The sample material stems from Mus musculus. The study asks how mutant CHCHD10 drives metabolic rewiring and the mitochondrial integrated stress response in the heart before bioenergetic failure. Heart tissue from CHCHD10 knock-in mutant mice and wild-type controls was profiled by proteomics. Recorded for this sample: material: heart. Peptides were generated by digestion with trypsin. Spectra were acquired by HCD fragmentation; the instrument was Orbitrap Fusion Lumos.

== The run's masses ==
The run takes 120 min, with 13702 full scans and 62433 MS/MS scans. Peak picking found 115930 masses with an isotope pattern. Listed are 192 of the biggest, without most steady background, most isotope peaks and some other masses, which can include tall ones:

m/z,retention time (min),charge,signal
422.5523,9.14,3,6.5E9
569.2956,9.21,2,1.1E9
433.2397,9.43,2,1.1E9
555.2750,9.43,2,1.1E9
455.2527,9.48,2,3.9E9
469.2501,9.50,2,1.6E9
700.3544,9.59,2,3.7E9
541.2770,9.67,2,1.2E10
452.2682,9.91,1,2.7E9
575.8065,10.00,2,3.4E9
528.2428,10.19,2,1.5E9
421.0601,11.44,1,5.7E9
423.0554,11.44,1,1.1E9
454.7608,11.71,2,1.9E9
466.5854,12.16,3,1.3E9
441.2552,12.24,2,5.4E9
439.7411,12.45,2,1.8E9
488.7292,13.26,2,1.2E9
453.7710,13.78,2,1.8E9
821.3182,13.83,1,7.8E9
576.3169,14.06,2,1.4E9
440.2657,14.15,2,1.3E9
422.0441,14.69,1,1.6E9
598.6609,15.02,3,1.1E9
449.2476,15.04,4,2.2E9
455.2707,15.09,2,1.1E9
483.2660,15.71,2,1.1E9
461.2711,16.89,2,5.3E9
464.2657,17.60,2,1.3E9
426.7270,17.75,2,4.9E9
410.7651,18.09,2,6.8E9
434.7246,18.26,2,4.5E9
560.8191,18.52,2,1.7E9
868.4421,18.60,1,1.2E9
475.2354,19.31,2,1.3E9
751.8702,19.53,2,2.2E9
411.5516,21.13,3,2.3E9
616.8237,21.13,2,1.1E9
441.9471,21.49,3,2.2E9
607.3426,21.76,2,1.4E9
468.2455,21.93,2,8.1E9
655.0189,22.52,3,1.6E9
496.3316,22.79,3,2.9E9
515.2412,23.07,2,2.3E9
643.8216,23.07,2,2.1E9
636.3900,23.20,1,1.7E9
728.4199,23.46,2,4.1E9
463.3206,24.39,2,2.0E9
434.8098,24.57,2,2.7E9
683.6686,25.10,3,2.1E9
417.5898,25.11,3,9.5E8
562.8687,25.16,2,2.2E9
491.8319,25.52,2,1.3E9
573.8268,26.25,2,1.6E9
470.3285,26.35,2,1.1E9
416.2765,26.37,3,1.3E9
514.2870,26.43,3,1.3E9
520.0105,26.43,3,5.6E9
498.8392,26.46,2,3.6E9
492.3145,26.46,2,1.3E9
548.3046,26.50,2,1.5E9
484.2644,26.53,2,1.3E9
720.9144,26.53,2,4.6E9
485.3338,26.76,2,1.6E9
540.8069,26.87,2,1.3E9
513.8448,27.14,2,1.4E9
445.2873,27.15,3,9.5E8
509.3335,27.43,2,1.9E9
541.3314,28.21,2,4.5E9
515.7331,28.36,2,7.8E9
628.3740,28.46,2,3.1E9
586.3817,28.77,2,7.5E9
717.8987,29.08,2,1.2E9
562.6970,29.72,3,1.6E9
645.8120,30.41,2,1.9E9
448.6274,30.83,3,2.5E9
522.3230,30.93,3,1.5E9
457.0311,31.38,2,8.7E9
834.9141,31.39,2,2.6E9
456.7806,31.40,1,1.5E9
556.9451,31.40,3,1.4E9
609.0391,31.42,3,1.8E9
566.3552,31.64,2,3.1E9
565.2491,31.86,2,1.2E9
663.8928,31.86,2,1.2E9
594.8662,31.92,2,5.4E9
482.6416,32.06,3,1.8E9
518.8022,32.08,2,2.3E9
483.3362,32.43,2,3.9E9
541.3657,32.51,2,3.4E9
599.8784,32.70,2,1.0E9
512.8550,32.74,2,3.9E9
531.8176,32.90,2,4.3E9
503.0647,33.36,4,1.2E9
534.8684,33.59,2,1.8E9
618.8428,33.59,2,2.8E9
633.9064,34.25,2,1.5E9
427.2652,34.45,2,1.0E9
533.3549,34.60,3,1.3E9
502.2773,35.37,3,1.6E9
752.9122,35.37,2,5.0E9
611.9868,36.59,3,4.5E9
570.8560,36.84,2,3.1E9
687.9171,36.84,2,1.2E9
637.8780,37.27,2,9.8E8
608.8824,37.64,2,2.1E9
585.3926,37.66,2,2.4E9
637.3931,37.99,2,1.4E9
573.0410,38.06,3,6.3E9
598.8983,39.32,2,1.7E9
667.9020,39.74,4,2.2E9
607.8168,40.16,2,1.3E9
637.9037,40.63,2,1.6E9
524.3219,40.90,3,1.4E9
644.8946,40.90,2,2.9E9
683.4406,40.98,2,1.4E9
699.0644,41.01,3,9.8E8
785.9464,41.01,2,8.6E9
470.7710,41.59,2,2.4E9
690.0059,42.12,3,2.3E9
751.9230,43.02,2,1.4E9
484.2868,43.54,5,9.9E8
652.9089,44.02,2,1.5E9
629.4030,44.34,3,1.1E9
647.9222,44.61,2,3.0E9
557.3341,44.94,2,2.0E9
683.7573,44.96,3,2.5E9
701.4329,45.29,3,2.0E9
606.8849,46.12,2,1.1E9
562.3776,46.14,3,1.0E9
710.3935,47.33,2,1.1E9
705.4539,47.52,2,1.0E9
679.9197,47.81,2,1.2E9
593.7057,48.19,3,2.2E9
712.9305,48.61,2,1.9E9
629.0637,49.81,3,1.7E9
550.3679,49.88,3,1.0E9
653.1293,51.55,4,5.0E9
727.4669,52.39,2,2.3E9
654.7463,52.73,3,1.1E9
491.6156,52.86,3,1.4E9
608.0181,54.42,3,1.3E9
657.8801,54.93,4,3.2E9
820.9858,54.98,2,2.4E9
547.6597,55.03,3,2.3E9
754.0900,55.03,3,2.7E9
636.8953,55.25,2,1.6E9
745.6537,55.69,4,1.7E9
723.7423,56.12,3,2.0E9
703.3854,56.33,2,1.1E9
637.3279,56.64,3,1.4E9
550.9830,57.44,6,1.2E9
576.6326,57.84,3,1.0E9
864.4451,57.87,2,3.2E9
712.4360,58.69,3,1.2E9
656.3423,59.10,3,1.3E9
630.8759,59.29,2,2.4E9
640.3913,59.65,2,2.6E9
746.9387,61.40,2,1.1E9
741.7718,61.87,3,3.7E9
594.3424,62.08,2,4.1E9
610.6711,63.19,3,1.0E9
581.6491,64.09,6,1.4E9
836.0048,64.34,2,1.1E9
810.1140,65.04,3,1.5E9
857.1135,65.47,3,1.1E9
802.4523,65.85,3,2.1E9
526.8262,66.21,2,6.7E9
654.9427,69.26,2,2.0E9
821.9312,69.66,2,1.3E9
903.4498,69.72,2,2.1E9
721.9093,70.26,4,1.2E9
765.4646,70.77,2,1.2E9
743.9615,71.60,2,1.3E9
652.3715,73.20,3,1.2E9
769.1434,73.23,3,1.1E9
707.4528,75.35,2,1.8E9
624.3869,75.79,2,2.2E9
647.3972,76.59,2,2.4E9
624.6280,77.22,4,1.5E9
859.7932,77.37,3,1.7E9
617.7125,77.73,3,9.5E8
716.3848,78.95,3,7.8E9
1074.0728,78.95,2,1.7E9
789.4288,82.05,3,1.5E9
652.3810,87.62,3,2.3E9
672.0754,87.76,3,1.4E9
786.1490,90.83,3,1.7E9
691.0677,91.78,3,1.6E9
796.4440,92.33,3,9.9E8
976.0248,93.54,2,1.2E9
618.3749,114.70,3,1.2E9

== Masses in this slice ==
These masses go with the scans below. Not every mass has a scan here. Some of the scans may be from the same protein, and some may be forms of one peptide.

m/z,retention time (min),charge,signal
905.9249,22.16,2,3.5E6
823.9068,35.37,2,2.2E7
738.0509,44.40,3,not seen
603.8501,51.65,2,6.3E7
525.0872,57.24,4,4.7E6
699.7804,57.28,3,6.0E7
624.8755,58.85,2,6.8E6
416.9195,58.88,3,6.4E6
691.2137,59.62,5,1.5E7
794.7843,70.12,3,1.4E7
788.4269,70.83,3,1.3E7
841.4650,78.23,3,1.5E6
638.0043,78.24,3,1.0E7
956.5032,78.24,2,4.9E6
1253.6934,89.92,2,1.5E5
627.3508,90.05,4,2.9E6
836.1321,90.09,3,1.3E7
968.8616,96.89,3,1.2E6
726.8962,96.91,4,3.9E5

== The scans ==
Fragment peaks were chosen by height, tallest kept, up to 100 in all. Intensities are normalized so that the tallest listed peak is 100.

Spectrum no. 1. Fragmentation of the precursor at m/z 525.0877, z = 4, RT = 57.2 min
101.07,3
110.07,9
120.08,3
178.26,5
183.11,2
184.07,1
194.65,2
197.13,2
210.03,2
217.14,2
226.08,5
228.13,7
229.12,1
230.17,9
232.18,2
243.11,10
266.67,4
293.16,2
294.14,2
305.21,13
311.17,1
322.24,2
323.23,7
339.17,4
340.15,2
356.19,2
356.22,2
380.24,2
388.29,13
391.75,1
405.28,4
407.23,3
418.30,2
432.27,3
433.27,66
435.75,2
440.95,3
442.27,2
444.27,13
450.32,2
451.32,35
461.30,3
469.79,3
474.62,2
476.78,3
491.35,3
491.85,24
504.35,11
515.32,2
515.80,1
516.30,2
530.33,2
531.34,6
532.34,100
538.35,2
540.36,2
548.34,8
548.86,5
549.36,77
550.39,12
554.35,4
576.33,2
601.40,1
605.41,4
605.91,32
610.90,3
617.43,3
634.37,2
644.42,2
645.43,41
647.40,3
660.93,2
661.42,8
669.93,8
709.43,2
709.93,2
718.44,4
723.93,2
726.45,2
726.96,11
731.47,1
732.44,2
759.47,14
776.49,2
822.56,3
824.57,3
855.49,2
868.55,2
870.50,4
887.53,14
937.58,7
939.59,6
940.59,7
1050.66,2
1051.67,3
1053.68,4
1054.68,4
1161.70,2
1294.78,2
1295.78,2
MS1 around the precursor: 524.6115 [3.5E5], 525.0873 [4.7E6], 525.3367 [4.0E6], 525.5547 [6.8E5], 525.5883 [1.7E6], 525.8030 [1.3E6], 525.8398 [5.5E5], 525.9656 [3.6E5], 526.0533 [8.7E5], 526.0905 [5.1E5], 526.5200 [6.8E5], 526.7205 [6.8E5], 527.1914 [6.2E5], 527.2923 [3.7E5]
Match: (tmtpro)-QVLNQIDK(tmtpro)VK(tmtpro) - secure
Protein: Alpha-2-HS-glycoprotein (Ahsg, P29699)
Marked peaks: 451.32 y1 +K(tmtpro); 550.39 y2 +V; 491.85 y3++ +K(tmtpro); 549.36 y4++ +D; 605.91 y5++ +I; 669.93 y6++ +Q; 726.96 y7++ +N; 433.27 b1 +(tmtpro)-Q; 532.34 b2 +V; 645.43 b3 +L; 759.47 b4 +N; 887.53 b5 +Q; 540.36 y4-H2O++; 660.93 y6-H2O++; 661.42 y6-NH3++; 718.44 y7-NH3++; 515.32 b2-NH3; 870.50 b5-NH3; 405.28 a1; 504.35 a2; 617.43 a3; 731.47 a4; 228.13 LN internal; 229.12 ID internal; 243.11 NQ internal; 356.19 LNQ internal; 548.34 DK(tmtpro) internal; 101.07 imm. Q; 305.21 tag ion

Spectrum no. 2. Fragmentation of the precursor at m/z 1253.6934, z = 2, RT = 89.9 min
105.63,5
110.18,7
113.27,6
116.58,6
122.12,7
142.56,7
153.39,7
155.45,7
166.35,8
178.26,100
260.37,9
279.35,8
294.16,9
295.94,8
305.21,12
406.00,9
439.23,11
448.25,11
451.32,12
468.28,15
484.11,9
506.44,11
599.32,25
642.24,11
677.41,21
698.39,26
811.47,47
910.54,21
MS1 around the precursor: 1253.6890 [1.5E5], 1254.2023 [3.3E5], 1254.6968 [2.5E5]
Match: (tmtpro)-YMVLVPSQLYTETPEK(tmtpro) - probable
Protein: Murinoglobulin-1 (Mug1, P28665) (or a close relative)
Marked peaks: 451.32 y1 +K(tmtpro); 677.41 y3 +PE; 468.28 b1 +(tmtpro)-Y; 599.32 b2 +M; 698.39 b3 +V; 811.47 b4 +L; 910.54 b5 +V; 305.21 tag ion

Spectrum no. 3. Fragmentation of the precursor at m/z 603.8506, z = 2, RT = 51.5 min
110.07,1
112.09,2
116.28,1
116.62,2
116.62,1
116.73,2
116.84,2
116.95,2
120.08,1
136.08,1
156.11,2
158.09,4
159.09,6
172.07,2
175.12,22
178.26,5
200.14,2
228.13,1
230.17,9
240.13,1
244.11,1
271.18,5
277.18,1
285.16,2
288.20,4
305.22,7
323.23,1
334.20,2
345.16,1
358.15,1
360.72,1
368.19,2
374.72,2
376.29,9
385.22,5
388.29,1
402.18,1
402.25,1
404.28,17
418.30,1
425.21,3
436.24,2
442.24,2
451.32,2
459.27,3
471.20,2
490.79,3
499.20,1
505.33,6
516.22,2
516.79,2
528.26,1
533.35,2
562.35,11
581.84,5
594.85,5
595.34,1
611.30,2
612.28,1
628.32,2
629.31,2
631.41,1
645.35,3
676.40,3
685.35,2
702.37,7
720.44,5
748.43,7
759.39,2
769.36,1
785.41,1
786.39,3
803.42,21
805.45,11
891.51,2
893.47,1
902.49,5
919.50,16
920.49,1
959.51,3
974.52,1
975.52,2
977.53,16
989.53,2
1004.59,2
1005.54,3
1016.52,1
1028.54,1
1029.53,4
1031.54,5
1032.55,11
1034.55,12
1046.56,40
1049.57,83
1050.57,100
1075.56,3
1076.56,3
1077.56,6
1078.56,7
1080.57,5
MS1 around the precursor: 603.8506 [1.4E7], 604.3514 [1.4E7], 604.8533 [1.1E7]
Match: (tmtpro)-VTGWGNLR - secure
Protein: Prothrombin (F2, P19221)
Marked peaks: 175.12 y1 +R; 288.20 y2 +L; 402.25 y3 +N; 459.27 y4 +G; 645.35 y5 +W; 702.37 y6 +G; 803.42 y7 +T; 404.28 b1 +(tmtpro)-V; 505.33 b2 +T; 562.35 b3 +G; 748.43 b4 +W; 805.45 b5 +G; 919.50 b6 +N; 158.09 y1-NH3; 271.18 y2-NH3; 385.22 y3-NH3; 442.24 y4-NH3; 628.32 y5-NH3; 685.35 y6-NH3; 785.41 y7-H2O; 786.39 y7-NH3; 376.29 a1; 720.44 a4; 891.51 a6; 594.85 prec-H2O++; 595.34 prec-NH3++; 285.16 GNL internal; 345.16 TGW internal; 358.15 WGN internal; 402.18 TGWG internal; 112.09 imm. R-NH3; 159.09 imm. W; 305.22 tag ion

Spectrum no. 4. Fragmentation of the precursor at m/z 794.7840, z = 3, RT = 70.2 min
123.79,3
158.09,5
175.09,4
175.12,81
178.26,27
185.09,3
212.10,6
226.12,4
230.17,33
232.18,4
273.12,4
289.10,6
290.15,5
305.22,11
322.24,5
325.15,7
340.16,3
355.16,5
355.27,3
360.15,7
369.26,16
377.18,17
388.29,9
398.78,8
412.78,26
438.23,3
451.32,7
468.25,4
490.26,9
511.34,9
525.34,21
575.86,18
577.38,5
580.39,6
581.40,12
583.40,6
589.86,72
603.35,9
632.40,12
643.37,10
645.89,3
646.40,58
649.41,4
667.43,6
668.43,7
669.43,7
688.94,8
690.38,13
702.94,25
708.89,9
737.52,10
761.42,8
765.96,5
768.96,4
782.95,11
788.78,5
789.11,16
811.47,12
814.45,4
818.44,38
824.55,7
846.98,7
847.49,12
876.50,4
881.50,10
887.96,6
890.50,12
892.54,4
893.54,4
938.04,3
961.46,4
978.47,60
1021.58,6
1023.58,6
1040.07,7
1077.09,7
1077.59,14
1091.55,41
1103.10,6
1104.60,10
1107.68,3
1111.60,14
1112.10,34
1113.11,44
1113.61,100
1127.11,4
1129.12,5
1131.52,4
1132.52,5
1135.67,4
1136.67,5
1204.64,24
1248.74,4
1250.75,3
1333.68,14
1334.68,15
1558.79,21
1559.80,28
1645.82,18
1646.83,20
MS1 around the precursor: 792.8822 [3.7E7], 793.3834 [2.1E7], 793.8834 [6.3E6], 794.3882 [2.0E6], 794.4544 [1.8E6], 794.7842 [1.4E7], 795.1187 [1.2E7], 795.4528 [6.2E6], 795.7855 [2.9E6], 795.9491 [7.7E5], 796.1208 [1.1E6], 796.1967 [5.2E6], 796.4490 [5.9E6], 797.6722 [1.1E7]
Match: (tmtpro)-K(tmtpro)SPQELLC(cam)GASLISDR - secure
Protein: Prothrombin (F2, P19221)
Marked peaks: 175.12 y1 +R; 290.15 y2 +D; 377.18 y3 +S; 490.26 y4 +I; 603.35 y5 +L; 690.38 y6 +S; 761.42 y7 +A; 818.44 y8 +G; 978.47 y9 +C(cam); 1091.55 y10 +L; 1204.64 y11 +L; 1333.68 y12 +E; 1558.79 y14 +PQ; 1645.82 y15 +S; 737.52 b1 +(tmtpro)-K(tmtpro); 369.26 b1++; 824.55 b2 +S; 412.78 b2++; 525.34 b4++ +PQ; 589.86 b5++ +E; 646.40 b6++ +L; 702.94 b7++ +L; 782.95 b8++ +C(cam); 811.47 b9++ +G; 846.98 b10++ +A; 890.50 b11++ +S; 158.09 y1-NH3; 273.12 y2-NH3; 360.15 y3-NH3; 881.50 b11-H2O++; 938.04 b12-H2O++; 788.78 prec-H2O+++; 789.11 prec-NH3+++; 185.09 SP internal; 226.12 PQ internal; 289.10 C(cam)GA internal; 355.16 PQE internal; 468.25 PQEL internal; 305.22 tag ion; 847.49 b10++ isotope; 1334.68 y12 isotope; 1559.80 y14 isotope; 1646.83 y15 isotope

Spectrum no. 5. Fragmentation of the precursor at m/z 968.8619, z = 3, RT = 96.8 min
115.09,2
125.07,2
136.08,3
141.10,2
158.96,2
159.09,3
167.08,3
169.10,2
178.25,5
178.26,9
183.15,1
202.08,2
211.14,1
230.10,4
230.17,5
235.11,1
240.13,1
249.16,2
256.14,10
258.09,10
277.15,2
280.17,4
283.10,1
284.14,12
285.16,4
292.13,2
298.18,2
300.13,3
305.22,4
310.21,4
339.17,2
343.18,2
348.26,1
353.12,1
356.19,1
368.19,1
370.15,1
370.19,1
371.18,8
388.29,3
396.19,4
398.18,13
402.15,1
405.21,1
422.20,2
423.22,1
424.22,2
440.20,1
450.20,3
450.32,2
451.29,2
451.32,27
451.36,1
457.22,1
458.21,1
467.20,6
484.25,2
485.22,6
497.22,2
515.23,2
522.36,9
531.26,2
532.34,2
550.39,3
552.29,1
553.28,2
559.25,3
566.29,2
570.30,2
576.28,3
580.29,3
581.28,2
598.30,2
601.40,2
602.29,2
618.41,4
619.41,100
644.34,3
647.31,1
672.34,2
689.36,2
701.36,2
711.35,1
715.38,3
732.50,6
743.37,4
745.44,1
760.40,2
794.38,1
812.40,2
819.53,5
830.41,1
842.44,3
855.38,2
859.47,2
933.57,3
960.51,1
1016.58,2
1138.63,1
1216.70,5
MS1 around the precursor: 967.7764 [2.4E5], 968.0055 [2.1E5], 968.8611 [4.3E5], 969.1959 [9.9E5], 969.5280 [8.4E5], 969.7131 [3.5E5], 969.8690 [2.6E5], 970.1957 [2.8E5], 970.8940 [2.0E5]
Match: LYQGNLAVTTLGSPC(cam)LPWNSLPAK(tmtpro) - secure
Protein: Prothrombin (F2, P19221)
Marked peaks: 451.32 y1 +K(tmtpro); 522.36 y2 +A; 619.41 y3 +P; 310.21 y3++; 732.50 y4 +L; 819.53 y5 +S; 933.57 y6 +N; 1216.70 y8 +PW; 277.15 b2 +LY; 405.21 b3 +Q; 576.28 b5 +GN; 689.36 b6 +L; 760.40 b7 +A; 859.47 b8 +V; 960.51 b9 +T; 601.40 y3-H2O; 559.25 b5-NH3; 672.34 b6-NH3; 743.37 b7-NH3; 842.44 b8-NH3; 249.16 a2; 141.10 PA-CO internal; 169.10 PA internal; 183.15 LP-CO internal; 202.08 NS internal; 211.14 LP internal; 230.10 PC(cam)-CO internal; 256.14 PW-CO internal; 258.09 PC(cam) internal; 280.17 SLP-H2O internal; 284.14 PW internal; 285.16 GNL internal; 292.13 YQ internal; 298.18 SLP internal; 300.13 QGN internal; 356.19 GNLA internal; 371.18 PC(cam)L internal; 398.18 PWN internal; 402.15 GSPC(cam) internal; 458.21 SPC(cam)L internal; 485.22 PWNS internal; 598.30 PWNSL internal; 136.08 imm. Y; 159.09 imm. W; 305.22 tag ion

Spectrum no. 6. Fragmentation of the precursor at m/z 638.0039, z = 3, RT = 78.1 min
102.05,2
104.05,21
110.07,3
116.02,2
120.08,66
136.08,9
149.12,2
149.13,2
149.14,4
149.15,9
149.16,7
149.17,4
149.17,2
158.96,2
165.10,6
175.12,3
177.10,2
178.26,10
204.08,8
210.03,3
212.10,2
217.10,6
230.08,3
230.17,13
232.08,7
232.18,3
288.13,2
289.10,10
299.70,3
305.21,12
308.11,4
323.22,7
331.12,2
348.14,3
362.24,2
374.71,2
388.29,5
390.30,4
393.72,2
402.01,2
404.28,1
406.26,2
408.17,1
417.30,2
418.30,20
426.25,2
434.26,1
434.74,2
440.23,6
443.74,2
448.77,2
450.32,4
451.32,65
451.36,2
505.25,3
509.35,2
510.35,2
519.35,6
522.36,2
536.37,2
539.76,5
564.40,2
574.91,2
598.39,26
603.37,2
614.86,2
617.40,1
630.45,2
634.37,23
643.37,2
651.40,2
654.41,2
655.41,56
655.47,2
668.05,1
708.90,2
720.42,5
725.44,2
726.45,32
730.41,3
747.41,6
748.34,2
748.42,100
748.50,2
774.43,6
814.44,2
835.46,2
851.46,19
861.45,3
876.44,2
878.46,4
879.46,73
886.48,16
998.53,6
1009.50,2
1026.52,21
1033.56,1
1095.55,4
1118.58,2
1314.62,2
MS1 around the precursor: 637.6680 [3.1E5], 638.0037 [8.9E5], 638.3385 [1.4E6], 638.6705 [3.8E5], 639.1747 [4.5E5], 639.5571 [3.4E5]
Match: (tmtpro)-ITDNMFC(cam)AGFK(tmtpro) - secure
Protein: Prothrombin (F2, P19221)
Marked peaks: 451.32 y1 +K(tmtpro); 598.39 y2 +F; 299.70 y2++; 655.41 y3 +G; 726.45 y4 +A; 886.48 y5 +C(cam); 443.74 y5++; 418.30 b1 +(tmtpro)-I; 519.35 b2 +T; 634.37 b3 +D; 748.42 b4 +N; 879.46 b5 +M; 1026.52 b6 +F; 1314.62 b9 +C(cam)AG; 730.41 b4-H2O; 861.45 b5-H2O; 1009.50 b6-NH3; 390.30 a1; 720.42 a4; 851.46 a5; 998.53 a6; 204.08 C(cam)A-CO internal; 230.08 DN internal; 232.08 C(cam)A internal; 289.10 C(cam)AG internal; 308.11 FC(cam) internal; 331.12 TDN internal; 104.05 imm. M; 120.08 imm. F; 305.21 tag ion

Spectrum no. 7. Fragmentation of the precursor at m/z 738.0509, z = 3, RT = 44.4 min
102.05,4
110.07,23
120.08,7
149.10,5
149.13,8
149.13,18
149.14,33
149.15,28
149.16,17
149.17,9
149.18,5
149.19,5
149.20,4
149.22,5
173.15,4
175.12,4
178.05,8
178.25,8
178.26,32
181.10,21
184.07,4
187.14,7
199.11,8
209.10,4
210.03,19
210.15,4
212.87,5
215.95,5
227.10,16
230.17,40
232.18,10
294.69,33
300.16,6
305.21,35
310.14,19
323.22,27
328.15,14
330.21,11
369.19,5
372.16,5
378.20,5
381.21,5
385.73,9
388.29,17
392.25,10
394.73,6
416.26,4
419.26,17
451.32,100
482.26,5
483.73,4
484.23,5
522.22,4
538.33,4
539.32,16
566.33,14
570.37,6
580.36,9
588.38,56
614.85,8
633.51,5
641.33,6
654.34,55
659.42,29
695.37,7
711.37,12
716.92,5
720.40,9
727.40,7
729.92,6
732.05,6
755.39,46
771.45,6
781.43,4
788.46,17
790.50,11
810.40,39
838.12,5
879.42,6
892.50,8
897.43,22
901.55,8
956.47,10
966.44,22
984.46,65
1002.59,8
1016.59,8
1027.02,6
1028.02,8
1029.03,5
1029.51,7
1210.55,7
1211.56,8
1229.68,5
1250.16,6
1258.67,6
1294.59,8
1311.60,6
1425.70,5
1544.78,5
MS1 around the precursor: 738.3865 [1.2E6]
Match: (tmtpro)-NFEDSSPETLEAHK(tmtpro) - secure
Protein: Importin-11 (Ipo11, Q8K2V6)
Marked peaks: 451.32 y1 +K(tmtpro); 588.38 y2 +H; 294.69 y2++; 659.42 y3 +A; 330.21 y3++; 788.46 y4 +E; 394.73 y4++; 901.55 y5 +L; 1002.59 y6 +T; 614.85 y8++ +PE; 419.26 b1 +(tmtpro)-N; 566.33 b2 +F; 695.37 b3 +E; 810.40 b4 +D; 897.43 b5 +S; 984.46 b6 +S; 1210.55 b8 +PE; 1311.60 b9 +T; 570.37 y2-H2O; 385.73 y4-H2O++; 879.42 b5-H2O; 966.44 b6-H2O; 1294.59 b9-NH3; 538.33 a2; 956.47 a6; 732.05 prec-H2O+++; 199.11 PE-CO internal; 209.10 AH internal; 227.10 PE internal; 310.14 PET-H2O internal; 328.15 PET internal; 102.05 imm. E; 110.07 imm. H; 120.08 imm. F; 305.21 tag ion; 1211.56 b8 isotope

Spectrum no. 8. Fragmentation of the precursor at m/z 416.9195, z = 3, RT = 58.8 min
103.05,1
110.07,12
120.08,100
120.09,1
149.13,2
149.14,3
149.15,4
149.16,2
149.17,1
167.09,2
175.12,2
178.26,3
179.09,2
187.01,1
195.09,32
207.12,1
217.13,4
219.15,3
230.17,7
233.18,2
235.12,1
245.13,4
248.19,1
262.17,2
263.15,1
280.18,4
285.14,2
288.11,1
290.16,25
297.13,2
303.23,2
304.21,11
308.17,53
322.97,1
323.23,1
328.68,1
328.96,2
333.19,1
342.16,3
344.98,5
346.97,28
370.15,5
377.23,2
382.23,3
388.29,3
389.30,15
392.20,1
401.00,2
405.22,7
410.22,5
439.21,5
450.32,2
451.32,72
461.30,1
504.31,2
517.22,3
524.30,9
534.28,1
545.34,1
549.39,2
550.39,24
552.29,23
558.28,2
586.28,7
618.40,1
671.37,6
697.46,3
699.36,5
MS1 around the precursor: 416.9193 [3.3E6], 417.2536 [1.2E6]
Match: HGIPFFVK(tmtpro) - secure
Protein: Murinoglobulin-1 (Mug1, P28665) (or a close relative)
Marked peaks: 451.32 y1 +K(tmtpro); 550.39 y2 +V; 697.46 y3 +F; 195.09 b2 +HG; 308.17 b3 +I; 405.22 b4 +P; 552.29 b5 +F; 699.36 b6 +F; 290.16 b3-H2O; 534.28 b5-H2O; 167.09 a2; 280.18 a3; 377.23 a4; 524.30 a5; 671.37 a6; 217.13 PF-CO internal; 245.13 PF internal; 392.20 PFF internal; 110.07 imm. H; 120.08 imm. F

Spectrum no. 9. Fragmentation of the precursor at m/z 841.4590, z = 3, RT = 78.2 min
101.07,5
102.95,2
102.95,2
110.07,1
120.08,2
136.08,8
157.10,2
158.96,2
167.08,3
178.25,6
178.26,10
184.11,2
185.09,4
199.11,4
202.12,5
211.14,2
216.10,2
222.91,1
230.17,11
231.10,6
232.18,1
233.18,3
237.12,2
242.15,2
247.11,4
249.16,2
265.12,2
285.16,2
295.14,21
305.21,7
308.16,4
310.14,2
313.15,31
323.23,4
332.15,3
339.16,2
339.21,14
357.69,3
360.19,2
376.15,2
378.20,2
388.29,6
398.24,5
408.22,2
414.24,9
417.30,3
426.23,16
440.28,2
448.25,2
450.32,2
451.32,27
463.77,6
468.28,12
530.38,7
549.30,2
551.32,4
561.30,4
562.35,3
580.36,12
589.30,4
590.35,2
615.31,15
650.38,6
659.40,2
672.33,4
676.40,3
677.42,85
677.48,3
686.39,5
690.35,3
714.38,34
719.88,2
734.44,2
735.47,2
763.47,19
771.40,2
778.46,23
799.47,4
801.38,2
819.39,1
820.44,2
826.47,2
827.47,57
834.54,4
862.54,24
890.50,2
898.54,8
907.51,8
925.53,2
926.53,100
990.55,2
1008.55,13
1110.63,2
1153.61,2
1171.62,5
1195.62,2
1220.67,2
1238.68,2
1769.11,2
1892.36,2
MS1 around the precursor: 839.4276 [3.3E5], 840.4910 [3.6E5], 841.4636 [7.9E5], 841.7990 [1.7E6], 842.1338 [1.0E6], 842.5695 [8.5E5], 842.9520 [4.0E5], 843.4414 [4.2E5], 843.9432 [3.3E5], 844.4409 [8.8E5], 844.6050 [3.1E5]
Compared with scan 2, the neutral mass is about 15.98 Da heavier. Shared peaks include that scan's b1, y1 and y3. Shifted by that mass: scan 2's b2 to 615.31, b3 to 714.38, b4 to 827.47, b5 to 926.53.
Match: (tmtpro)-YM(ox)VLVPSQLYTETPEK(tmtpro) - probable
Protein: Murinoglobulin-1 (Mug1, P28665) (or a close relative)
Marked peaks: 451.32 y1 +K(tmtpro); 580.36 y2 +E; 677.42 y3 +P; 339.21 y3++; 778.46 y4 +T; 907.51 y5 +E; 1008.55 y6 +T; 1171.62 y7 +Y; 468.28 b1 +(tmtpro)-Y; 615.31 b2 +M(ox); 714.38 b3 +V; 827.47 b4 +L; 926.53 b5 +V; 1110.63 b7 +PS; 1238.68 b8 +Q; 562.35 y2-H2O; 659.40 y3-H2O; 990.55 y6-H2O; 1153.61 y7-H2O; 551.32 b2-CH4SO; 650.38 b3-CH4SO; 763.47 b4-CH4SO; 862.54 b5-CH4SO; 1220.67 b8-H2O; 440.28 a1; 686.39 a3; 799.47 a4; 898.54 a5; 157.10 PS-CO internal; 167.08 PS-H2O internal; 185.09 PS internal; 199.11 TP internal; 216.10 SQ internal; 231.10 TE internal; 237.12 YT-CO internal; 242.15 QL internal; 247.11 YT-H2O internal; 265.12 YT internal; 295.14 PSQ-H2O internal; 313.15 PSQ internal; 332.15 TET internal; 360.19 M(ox)VL internal; 378.20 LYT internal; 426.23 PSQL internal; 589.30 PSQLY internal; 690.35 PSQLYT internal; 101.07 imm. Q; 136.08 imm. Y; 305.21 tag ion

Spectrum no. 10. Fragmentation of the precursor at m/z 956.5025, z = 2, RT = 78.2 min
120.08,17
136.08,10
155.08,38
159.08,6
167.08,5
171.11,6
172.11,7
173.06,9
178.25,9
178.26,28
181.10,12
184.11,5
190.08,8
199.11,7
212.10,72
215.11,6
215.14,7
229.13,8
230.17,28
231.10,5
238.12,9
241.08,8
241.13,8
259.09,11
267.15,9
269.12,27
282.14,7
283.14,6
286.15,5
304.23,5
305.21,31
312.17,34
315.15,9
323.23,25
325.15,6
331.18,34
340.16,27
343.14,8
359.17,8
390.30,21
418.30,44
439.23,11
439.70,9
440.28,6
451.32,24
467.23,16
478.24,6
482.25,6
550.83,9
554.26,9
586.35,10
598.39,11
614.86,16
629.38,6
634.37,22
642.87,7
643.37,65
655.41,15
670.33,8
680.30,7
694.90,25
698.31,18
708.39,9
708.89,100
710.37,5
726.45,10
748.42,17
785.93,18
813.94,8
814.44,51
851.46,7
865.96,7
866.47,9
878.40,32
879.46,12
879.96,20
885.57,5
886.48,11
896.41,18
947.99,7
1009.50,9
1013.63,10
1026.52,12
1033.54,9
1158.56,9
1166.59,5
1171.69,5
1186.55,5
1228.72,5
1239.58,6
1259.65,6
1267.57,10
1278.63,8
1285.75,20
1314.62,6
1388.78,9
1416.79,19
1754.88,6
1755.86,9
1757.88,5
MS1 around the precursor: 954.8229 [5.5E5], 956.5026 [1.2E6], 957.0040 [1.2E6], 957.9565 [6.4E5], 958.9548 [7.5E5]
The same neutral mass as scan 6, at another charge and at about the same time. The peaks in common include that scan's b5, b6, b9, y1, y2, y3, y4 and y5.
Match: (tmtpro)-ITDNMFC(cam)AGFK(tmtpro) - secure
Protein: Prothrombin (F2, P19221)
Marked peaks: 451.32 y1 +K(tmtpro); 598.39 y2 +F; 655.41 y3 +G; 726.45 y4 +A; 886.48 y5 +C(cam); 1033.54 y6 +F; 1278.63 y8 +NM; 418.30 b1 +(tmtpro)-I; 634.37 b3 +TD; 748.42 b4 +N; 879.46 b5 +M; 1026.52 b6 +F; 1186.55 b7 +C(cam); 1314.62 b9 +AG; 1009.50 b6-NH3; 1239.58 b8-H2O; 390.30 a1; 851.46 a5; 1158.56 a7; 947.99 prec-NH3++; 120.08 imm. F; 305.21 tag ion

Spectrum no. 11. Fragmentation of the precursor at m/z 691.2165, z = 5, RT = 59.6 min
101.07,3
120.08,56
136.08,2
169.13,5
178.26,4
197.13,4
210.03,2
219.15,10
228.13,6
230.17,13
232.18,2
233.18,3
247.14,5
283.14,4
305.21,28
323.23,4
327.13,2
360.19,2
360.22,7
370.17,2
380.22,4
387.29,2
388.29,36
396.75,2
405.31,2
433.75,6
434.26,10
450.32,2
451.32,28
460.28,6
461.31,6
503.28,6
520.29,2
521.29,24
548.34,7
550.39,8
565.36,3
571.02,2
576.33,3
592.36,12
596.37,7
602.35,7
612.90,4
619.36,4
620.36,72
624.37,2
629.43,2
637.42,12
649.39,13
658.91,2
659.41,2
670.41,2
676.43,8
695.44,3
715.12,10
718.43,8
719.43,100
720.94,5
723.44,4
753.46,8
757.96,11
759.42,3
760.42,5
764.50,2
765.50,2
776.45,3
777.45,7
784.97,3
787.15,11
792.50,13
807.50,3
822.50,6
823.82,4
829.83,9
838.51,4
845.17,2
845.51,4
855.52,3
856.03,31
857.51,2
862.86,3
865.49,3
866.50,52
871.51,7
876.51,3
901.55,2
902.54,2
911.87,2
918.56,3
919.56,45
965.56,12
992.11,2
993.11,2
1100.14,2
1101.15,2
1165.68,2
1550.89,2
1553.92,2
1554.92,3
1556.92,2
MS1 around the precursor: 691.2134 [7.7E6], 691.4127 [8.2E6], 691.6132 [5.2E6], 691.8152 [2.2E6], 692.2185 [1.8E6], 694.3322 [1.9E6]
Match: (tmtpro)-ESVVFVQTDK(tmtpro)PVYK(tmtpro)PGQSVK(tmtpro) - secure
Protein: Murinoglobulin-1 (Mug1, P28665) (or a close relative)
Marked peaks: 451.32 y1 +K(tmtpro); 550.39 y2 +V; 637.42 y3 +S; 822.50 y5 +GQ; 919.56 y6 +P; 460.28 y6++; 676.43 y7++ +K(tmtpro); 757.96 y8++ +Y; 807.50 y9++ +V; 856.03 y10++ +P; 571.02 y10+++; 715.12 y11+++ +K(tmtpro); 753.46 y12+++ +D; 787.15 y13+++ +T; 829.83 y14+++ +Q; 862.86 y15+++ +V; 911.87 y16+++ +F; 434.26 b1 +(tmtpro)-E; 521.29 b2 +S; 620.36 b3 +V; 719.43 b4 +V; 866.50 b5 +F; 965.56 b6 +V; 871.51 b10++; 845.17 b14+++; 901.55 y6-H2O; 902.54 y6-NH3; 503.28 b2-H2O; 602.35 b3-H2O; 592.36 a3; 838.51 a5; 169.13 PV-CO internal; 197.13 PV internal; 219.15 VF-CO internal; 228.13 VQ internal; 247.14 VF internal; 283.14 PGQ internal; 360.19 PVY internal; 370.17 PGQS internal; 548.34 DK(tmtpro) internal; 596.37 YK(tmtpro) internal; 629.43 K(tmtpro)PV internal; 649.39 TDK(tmtpro) internal; 695.44 VYK(tmtpro) internal; 777.45 QTDK(tmtpro) internal; 792.50 K(tmtpro)PVY internal; 101.07 imm. Q; 120.08 imm. F; 136.08 imm. Y; 305.21 tag ion; 845.51 b14+++ isotope

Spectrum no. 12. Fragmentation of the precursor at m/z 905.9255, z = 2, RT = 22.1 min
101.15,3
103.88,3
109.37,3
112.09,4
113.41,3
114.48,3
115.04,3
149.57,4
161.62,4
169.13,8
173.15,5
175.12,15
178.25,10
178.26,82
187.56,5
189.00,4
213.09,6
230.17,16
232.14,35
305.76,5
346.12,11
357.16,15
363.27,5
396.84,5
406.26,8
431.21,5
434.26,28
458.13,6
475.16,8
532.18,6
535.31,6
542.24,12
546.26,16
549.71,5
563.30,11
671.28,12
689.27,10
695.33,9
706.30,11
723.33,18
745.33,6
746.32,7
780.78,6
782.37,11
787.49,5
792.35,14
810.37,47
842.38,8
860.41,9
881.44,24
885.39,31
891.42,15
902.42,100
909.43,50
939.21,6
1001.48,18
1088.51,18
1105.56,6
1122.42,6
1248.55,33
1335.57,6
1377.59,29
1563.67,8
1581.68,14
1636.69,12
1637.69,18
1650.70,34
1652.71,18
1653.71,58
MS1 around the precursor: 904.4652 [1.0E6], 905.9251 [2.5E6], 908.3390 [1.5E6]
Match: (tmtpro)-EEC(cam)SVPVC(cam)GQEGR - secure
Protein: Prothrombin (F2, P19221)
Marked peaks: 175.12 y1 +R; 232.14 y2 +G; 546.26 y5 +GQE; 706.30 y6 +C(cam); 902.42 y8 +PV; 1001.48 y9 +V; 1088.51 y10 +S; 1248.55 y11 +C(cam); 1377.59 y12 +E; 434.26 b1 +(tmtpro)-E; 563.30 b2 +E; 723.33 b3 +C(cam); 810.37 b4 +S; 909.43 b5 +V; 1105.56 b7 +PV; 689.27 y6-NH3; 885.39 y8-NH3; 792.35 b4-H2O; 891.42 b5-H2O; 406.26 a1; 535.31 a2; 695.33 a3; 782.37 a4; 881.44 a5; 346.12 C(cam)GQ internal; 357.16 PVC(cam) internal; 475.16 C(cam)GQE internal; 542.24 PVC(cam)GQ internal; 671.28 PVC(cam)GQE internal; 112.09 imm. R-NH3

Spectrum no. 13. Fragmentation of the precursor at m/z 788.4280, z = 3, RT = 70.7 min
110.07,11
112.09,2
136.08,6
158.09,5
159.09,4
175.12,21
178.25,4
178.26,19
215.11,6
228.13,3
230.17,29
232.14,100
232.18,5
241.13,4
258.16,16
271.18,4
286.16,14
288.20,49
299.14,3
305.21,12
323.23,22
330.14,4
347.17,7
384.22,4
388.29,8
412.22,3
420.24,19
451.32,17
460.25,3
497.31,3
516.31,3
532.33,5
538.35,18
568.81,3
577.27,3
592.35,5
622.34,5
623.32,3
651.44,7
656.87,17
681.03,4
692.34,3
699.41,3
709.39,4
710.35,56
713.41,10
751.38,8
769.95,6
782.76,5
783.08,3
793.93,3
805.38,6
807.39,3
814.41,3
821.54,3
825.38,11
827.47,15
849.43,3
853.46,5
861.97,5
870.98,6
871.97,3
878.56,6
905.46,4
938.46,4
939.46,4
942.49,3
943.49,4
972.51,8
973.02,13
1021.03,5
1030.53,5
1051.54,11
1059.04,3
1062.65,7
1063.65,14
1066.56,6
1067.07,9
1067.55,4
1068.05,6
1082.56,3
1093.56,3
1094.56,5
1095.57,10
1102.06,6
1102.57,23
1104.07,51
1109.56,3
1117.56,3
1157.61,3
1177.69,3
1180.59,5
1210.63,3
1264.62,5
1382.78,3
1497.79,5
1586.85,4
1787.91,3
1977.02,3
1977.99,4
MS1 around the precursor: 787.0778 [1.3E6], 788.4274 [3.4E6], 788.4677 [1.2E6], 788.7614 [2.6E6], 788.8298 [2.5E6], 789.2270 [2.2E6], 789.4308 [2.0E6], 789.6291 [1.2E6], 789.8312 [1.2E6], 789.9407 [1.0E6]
Match: (tmtpro)-DTTEK(tmtpro)ELLDSYIDGR - secure
Protein: Prothrombin (F2, P19221)
Marked peaks: 175.12 y1 +R; 232.14 y2 +G; 347.17 y3 +D; 460.25 y4 +I; 623.32 y5 +Y; 710.35 y6 +S; 825.38 y7 +D; 938.46 y8 +L; 1051.54 y9 +L; 1180.59 y10 +E; 972.51 y14++; 420.24 b1 +(tmtpro)-D; 622.34 b3 +TT; 751.38 b4 +E; 592.35 b5++ +K(tmtpro); 656.87 b6++ +E; 713.41 b7++ +L; 769.95 b8++ +L; 827.47 b9++ +D; 870.98 b10++ +S; 1066.56 b13++ +YID; 158.09 y1-NH3; 215.11 y2-NH3; 330.14 y3-NH3; 692.34 y6-H2O; 861.97 b10-H2O++; 782.76 prec-NH3+++; 112.09 imm. R-NH3; 136.08 imm. Y; 305.21 tag ion; 939.46 y8 isotope; 973.02 y14++ isotope; 1067.07 b13++ isotope

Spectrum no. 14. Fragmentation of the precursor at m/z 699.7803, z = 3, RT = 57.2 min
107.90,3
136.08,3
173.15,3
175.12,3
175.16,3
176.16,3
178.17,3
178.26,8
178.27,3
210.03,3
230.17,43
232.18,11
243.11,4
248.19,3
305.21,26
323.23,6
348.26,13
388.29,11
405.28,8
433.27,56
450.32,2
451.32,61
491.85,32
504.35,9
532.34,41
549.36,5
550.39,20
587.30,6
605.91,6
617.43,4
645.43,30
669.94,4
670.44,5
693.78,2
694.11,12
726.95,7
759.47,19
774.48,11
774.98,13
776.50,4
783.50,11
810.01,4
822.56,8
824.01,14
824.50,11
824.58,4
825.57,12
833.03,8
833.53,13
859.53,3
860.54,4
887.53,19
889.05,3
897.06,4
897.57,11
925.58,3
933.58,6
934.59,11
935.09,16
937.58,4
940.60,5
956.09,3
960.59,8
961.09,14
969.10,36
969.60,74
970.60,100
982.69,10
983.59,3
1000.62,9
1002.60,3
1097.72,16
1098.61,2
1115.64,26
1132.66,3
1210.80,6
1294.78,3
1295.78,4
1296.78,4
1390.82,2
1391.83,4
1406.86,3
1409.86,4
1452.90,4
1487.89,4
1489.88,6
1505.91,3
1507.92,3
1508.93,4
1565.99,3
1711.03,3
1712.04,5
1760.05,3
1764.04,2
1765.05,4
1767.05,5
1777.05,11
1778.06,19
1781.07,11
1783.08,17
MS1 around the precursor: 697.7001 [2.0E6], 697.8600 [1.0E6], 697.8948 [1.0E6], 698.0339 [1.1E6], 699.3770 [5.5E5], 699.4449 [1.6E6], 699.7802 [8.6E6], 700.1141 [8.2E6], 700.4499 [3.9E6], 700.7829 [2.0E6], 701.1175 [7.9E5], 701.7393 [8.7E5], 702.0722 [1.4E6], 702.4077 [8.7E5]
Same neutral mass as scan 1, at another charge and at about the same time. Shared peaks include that scan's b5, y1, y2, y3++, y4++, y5++, y6++ and y7++.
Match: (tmtpro)-QVLNQIDK(tmtpro)VK(tmtpro) - secure
Protein: Alpha-2-HS-glycoprotein (Ahsg, P29699)
Marked peaks: 451.32 y1 +K(tmtpro); 550.39 y2 +V; 982.69 y3 +K(tmtpro); 491.85 y3++; 1097.72 y4 +D; 549.36 y4++; 1210.80 y5 +I; 605.91 y5++; 669.94 y6++ +Q; 1452.90 y7 +N; 726.95 y7++; 1565.99 y8 +L; 783.50 y8++; 833.03 y9++ +V; 433.27 b1 +(tmtpro)-Q; 532.34 b2 +V; 645.43 b3 +L; 759.47 b4 +N; 887.53 b5 +Q; 1000.62 b6 +I; 1115.64 b7 +D; 774.48 b8++ +K(tmtpro); 824.01 b9++ +V; 983.59 b6-NH3; 1098.61 b7-NH3; 405.28 a1; 504.35 a2; 617.43 a3; 859.53 a5; 693.78 prec-H2O+++; 694.11 prec-NH3+++; 243.11 NQ internal; 305.21 tag ion; 670.44 y6++ isotope; 774.98 b8++ isotope; 833.53 y9++ isotope

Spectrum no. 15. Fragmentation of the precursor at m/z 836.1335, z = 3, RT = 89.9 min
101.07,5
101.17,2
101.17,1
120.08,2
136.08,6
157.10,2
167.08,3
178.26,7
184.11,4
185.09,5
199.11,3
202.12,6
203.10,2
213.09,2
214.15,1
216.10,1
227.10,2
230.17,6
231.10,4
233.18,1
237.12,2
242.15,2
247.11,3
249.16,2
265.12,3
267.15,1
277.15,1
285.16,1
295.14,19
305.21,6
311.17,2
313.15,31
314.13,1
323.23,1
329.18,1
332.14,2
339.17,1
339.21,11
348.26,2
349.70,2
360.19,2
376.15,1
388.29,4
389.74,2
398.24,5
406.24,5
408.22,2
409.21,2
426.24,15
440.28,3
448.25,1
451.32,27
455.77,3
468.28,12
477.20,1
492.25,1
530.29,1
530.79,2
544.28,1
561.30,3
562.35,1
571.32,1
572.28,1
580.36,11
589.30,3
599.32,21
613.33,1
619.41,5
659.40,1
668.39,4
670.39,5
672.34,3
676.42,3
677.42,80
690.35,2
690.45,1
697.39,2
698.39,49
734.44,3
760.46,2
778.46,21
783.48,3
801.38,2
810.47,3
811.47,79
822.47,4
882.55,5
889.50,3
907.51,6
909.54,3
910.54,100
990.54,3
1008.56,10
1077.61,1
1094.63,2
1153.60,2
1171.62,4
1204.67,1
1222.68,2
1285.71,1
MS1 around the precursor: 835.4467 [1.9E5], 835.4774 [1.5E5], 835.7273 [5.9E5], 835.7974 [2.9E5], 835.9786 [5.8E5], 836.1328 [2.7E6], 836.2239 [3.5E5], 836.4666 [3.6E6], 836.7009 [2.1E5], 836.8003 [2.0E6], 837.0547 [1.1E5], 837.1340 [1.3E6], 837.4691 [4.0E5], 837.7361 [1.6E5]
The same neutral mass as scan 2, in a different charge state and at about the same time. The peaks in common include that scan's b1, b2, b3, b4, b5, y1 and y3.
Match: (tmtpro)-YMVLVPSQLYTETPEK(tmtpro) - secure
Protein: Murinoglobulin-1 (Mug1, P28665) (or a close relative)
Marked peaks: 451.32 y1 +K(tmtpro); 580.36 y2 +E; 677.42 y3 +P; 339.21 y3++; 778.46 y4 +T; 389.74 y4++; 907.51 y5 +E; 1008.56 y6 +T; 1171.62 y7 +Y; 468.28 b1 +(tmtpro)-Y; 599.32 b2 +M; 698.39 b3 +V; 811.47 b4 +L; 910.54 b5 +V; 1094.63 b7 +PS; 1222.68 b8 +Q; 562.35 y2-H2O; 659.40 y3-H2O; 760.46 y4-H2O; 889.50 y5-H2O; 990.54 y6-H2O; 1153.60 y7-H2O; 1204.67 b8-H2O; 440.28 a1; 571.32 a2; 670.39 a3; 783.48 a4; 882.55 a5; 157.10 PS-CO internal; 167.08 PS-H2O internal; 185.09 PS internal; 199.11 TP internal; 203.10 TE-CO internal; 213.09 TE-H2O internal; 214.15 QL-CO internal; 216.10 SQ internal; 227.10 PE internal; 231.10 TE internal; 237.12 YT-CO internal; 242.15 QL internal; 247.11 YT-H2O internal; 249.16 LY-CO internal; 265.12 YT internal; 277.15 LY internal; 295.14 PSQ-H2O internal; 311.17 SQL-H2O internal; 313.15 PSQ internal; 314.13 TET-H2O internal; 329.18 SQL internal; 332.14 TET internal; 426.24 PSQL internal; 492.25 SQLY internal; 589.30 PSQLY internal; 690.35 PSQLYT internal; 101.07 imm. Q; 136.08 imm. Y; 305.21 tag ion

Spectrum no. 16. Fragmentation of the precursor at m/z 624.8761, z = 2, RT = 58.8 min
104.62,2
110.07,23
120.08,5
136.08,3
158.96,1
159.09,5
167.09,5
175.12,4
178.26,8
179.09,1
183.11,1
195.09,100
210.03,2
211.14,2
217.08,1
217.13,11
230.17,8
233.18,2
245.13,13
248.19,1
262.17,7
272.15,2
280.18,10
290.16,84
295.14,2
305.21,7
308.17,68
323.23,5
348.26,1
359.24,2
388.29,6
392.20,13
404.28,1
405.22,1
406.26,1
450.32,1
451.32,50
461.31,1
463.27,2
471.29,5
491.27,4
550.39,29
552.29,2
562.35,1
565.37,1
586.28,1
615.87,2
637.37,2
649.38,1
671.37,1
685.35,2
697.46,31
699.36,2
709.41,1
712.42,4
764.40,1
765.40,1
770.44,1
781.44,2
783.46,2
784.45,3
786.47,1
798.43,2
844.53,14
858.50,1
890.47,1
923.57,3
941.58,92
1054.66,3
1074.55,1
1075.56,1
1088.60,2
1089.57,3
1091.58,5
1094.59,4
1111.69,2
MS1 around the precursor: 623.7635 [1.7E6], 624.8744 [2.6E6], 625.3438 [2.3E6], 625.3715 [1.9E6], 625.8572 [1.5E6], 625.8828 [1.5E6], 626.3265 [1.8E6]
Same neutral mass as scan 8, at another charge and at about the same time. Recurring here: scan 8's b2, b3, b4, b5, b6, y1, y2 and y3.
Match: HGIPFFVK(tmtpro) - secure
Protein: Murinoglobulin-1 (Mug1, P28665) (or a close relative)
Marked peaks: 451.32 y1 +K(tmtpro); 550.39 y2 +V; 697.46 y3 +F; 844.53 y4 +F; 941.58 y5 +P; 471.29 y5++; 1054.66 y6 +I; 1111.69 y7 +G; 195.09 b2 +HG; 308.17 b3 +I; 405.22 b4 +P; 552.29 b5 +F; 699.36 b6 +F; 798.43 b7 +V; 290.16 b3-H2O; 167.09 a2; 280.18 a3; 671.37 a6; 770.44 a7; 615.87 prec-H2O++; 211.14 IP internal; 217.13 PF-CO internal; 245.13 PF internal; 295.14 FF internal; 392.20 PFF internal; 491.27 PFFV internal; 110.07 imm. H; 120.08 imm. F; 305.21 tag ion

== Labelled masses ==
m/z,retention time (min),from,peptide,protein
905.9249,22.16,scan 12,(tmtpro)-EEC(cam)SVPVC(cam)GQEGR,F2
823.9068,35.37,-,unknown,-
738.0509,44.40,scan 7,(tmtpro)-NFEDSSPETLEAHK(tmtpro),Ipo11
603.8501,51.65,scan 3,(tmtpro)-VTGWGNLR,F2
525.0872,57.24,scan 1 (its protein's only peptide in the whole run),(tmtpro)-QVLNQIDK(tmtpro)VK(tmtpro),Ahsg (rests on one peptide)
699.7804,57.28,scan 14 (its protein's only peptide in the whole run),(tmtpro)-QVLNQIDK(tmtpro)VK(tmtpro),Ahsg (rests on one peptide)
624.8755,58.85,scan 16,HGIPFFVK(tmtpro),Mug1 (or a close relative)
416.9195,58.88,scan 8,HGIPFFVK(tmtpro),Mug1 (or a close relative)
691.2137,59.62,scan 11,(tmtpro)-ESVVFVQTDK(tmtpro)PVYK(tmtpro)PGQSVK(tmtpro),Mug1 (or a close relative)
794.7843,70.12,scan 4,(tmtpro)-K(tmtpro)SPQELLC(cam)GASLISDR,F2
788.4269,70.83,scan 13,(tmtpro)-DTTEK(tmtpro)ELLDSYIDGR,F2
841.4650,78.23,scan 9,(tmtpro)-YM(ox)VLVPSQLYTETPEK(tmtpro),Mug1 (or a close relative)
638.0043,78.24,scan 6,(tmtpro)-ITDNMFC(cam)AGFK(tmtpro),F2
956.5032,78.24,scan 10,(tmtpro)-ITDNMFC(cam)AGFK(tmtpro),F2
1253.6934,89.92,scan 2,(tmtpro)-YMVLVPSQLYTETPEK(tmtpro),Mug1 (or a close relative)
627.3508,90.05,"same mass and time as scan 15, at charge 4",(tmtpro)-YMVLVPSQLYTETPEK(tmtpro),Mug1 (or a close relative)
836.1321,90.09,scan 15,(tmtpro)-YMVLVPSQLYTETPEK(tmtpro),Mug1 (or a close relative)
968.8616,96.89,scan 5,LYQGNLAVTTLGSPC(cam)LPWNSLPAK(tmtpro),F2
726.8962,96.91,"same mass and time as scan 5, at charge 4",LYQGNLAVTTLGSPC(cam)LPWNSLPAK(tmtpro),F2

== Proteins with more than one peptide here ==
- Scans 2, 8, 9, 11, 15 and 16: 3 peptides of Murinoglobulin-1 (Mug1, P28665). These scans cover residues 31-46, 126-145 and 351-358 of its 1476 residues. Each could also come from a close relative.
- Scans 3, 4, 5, 6, 10, 12 and 13: 6 peptides of Prothrombin (F2, P19221). These scans cover residues 180-192, 222-245, 346-360, 381-396, 498-505 and 541-551 of its 618 residues.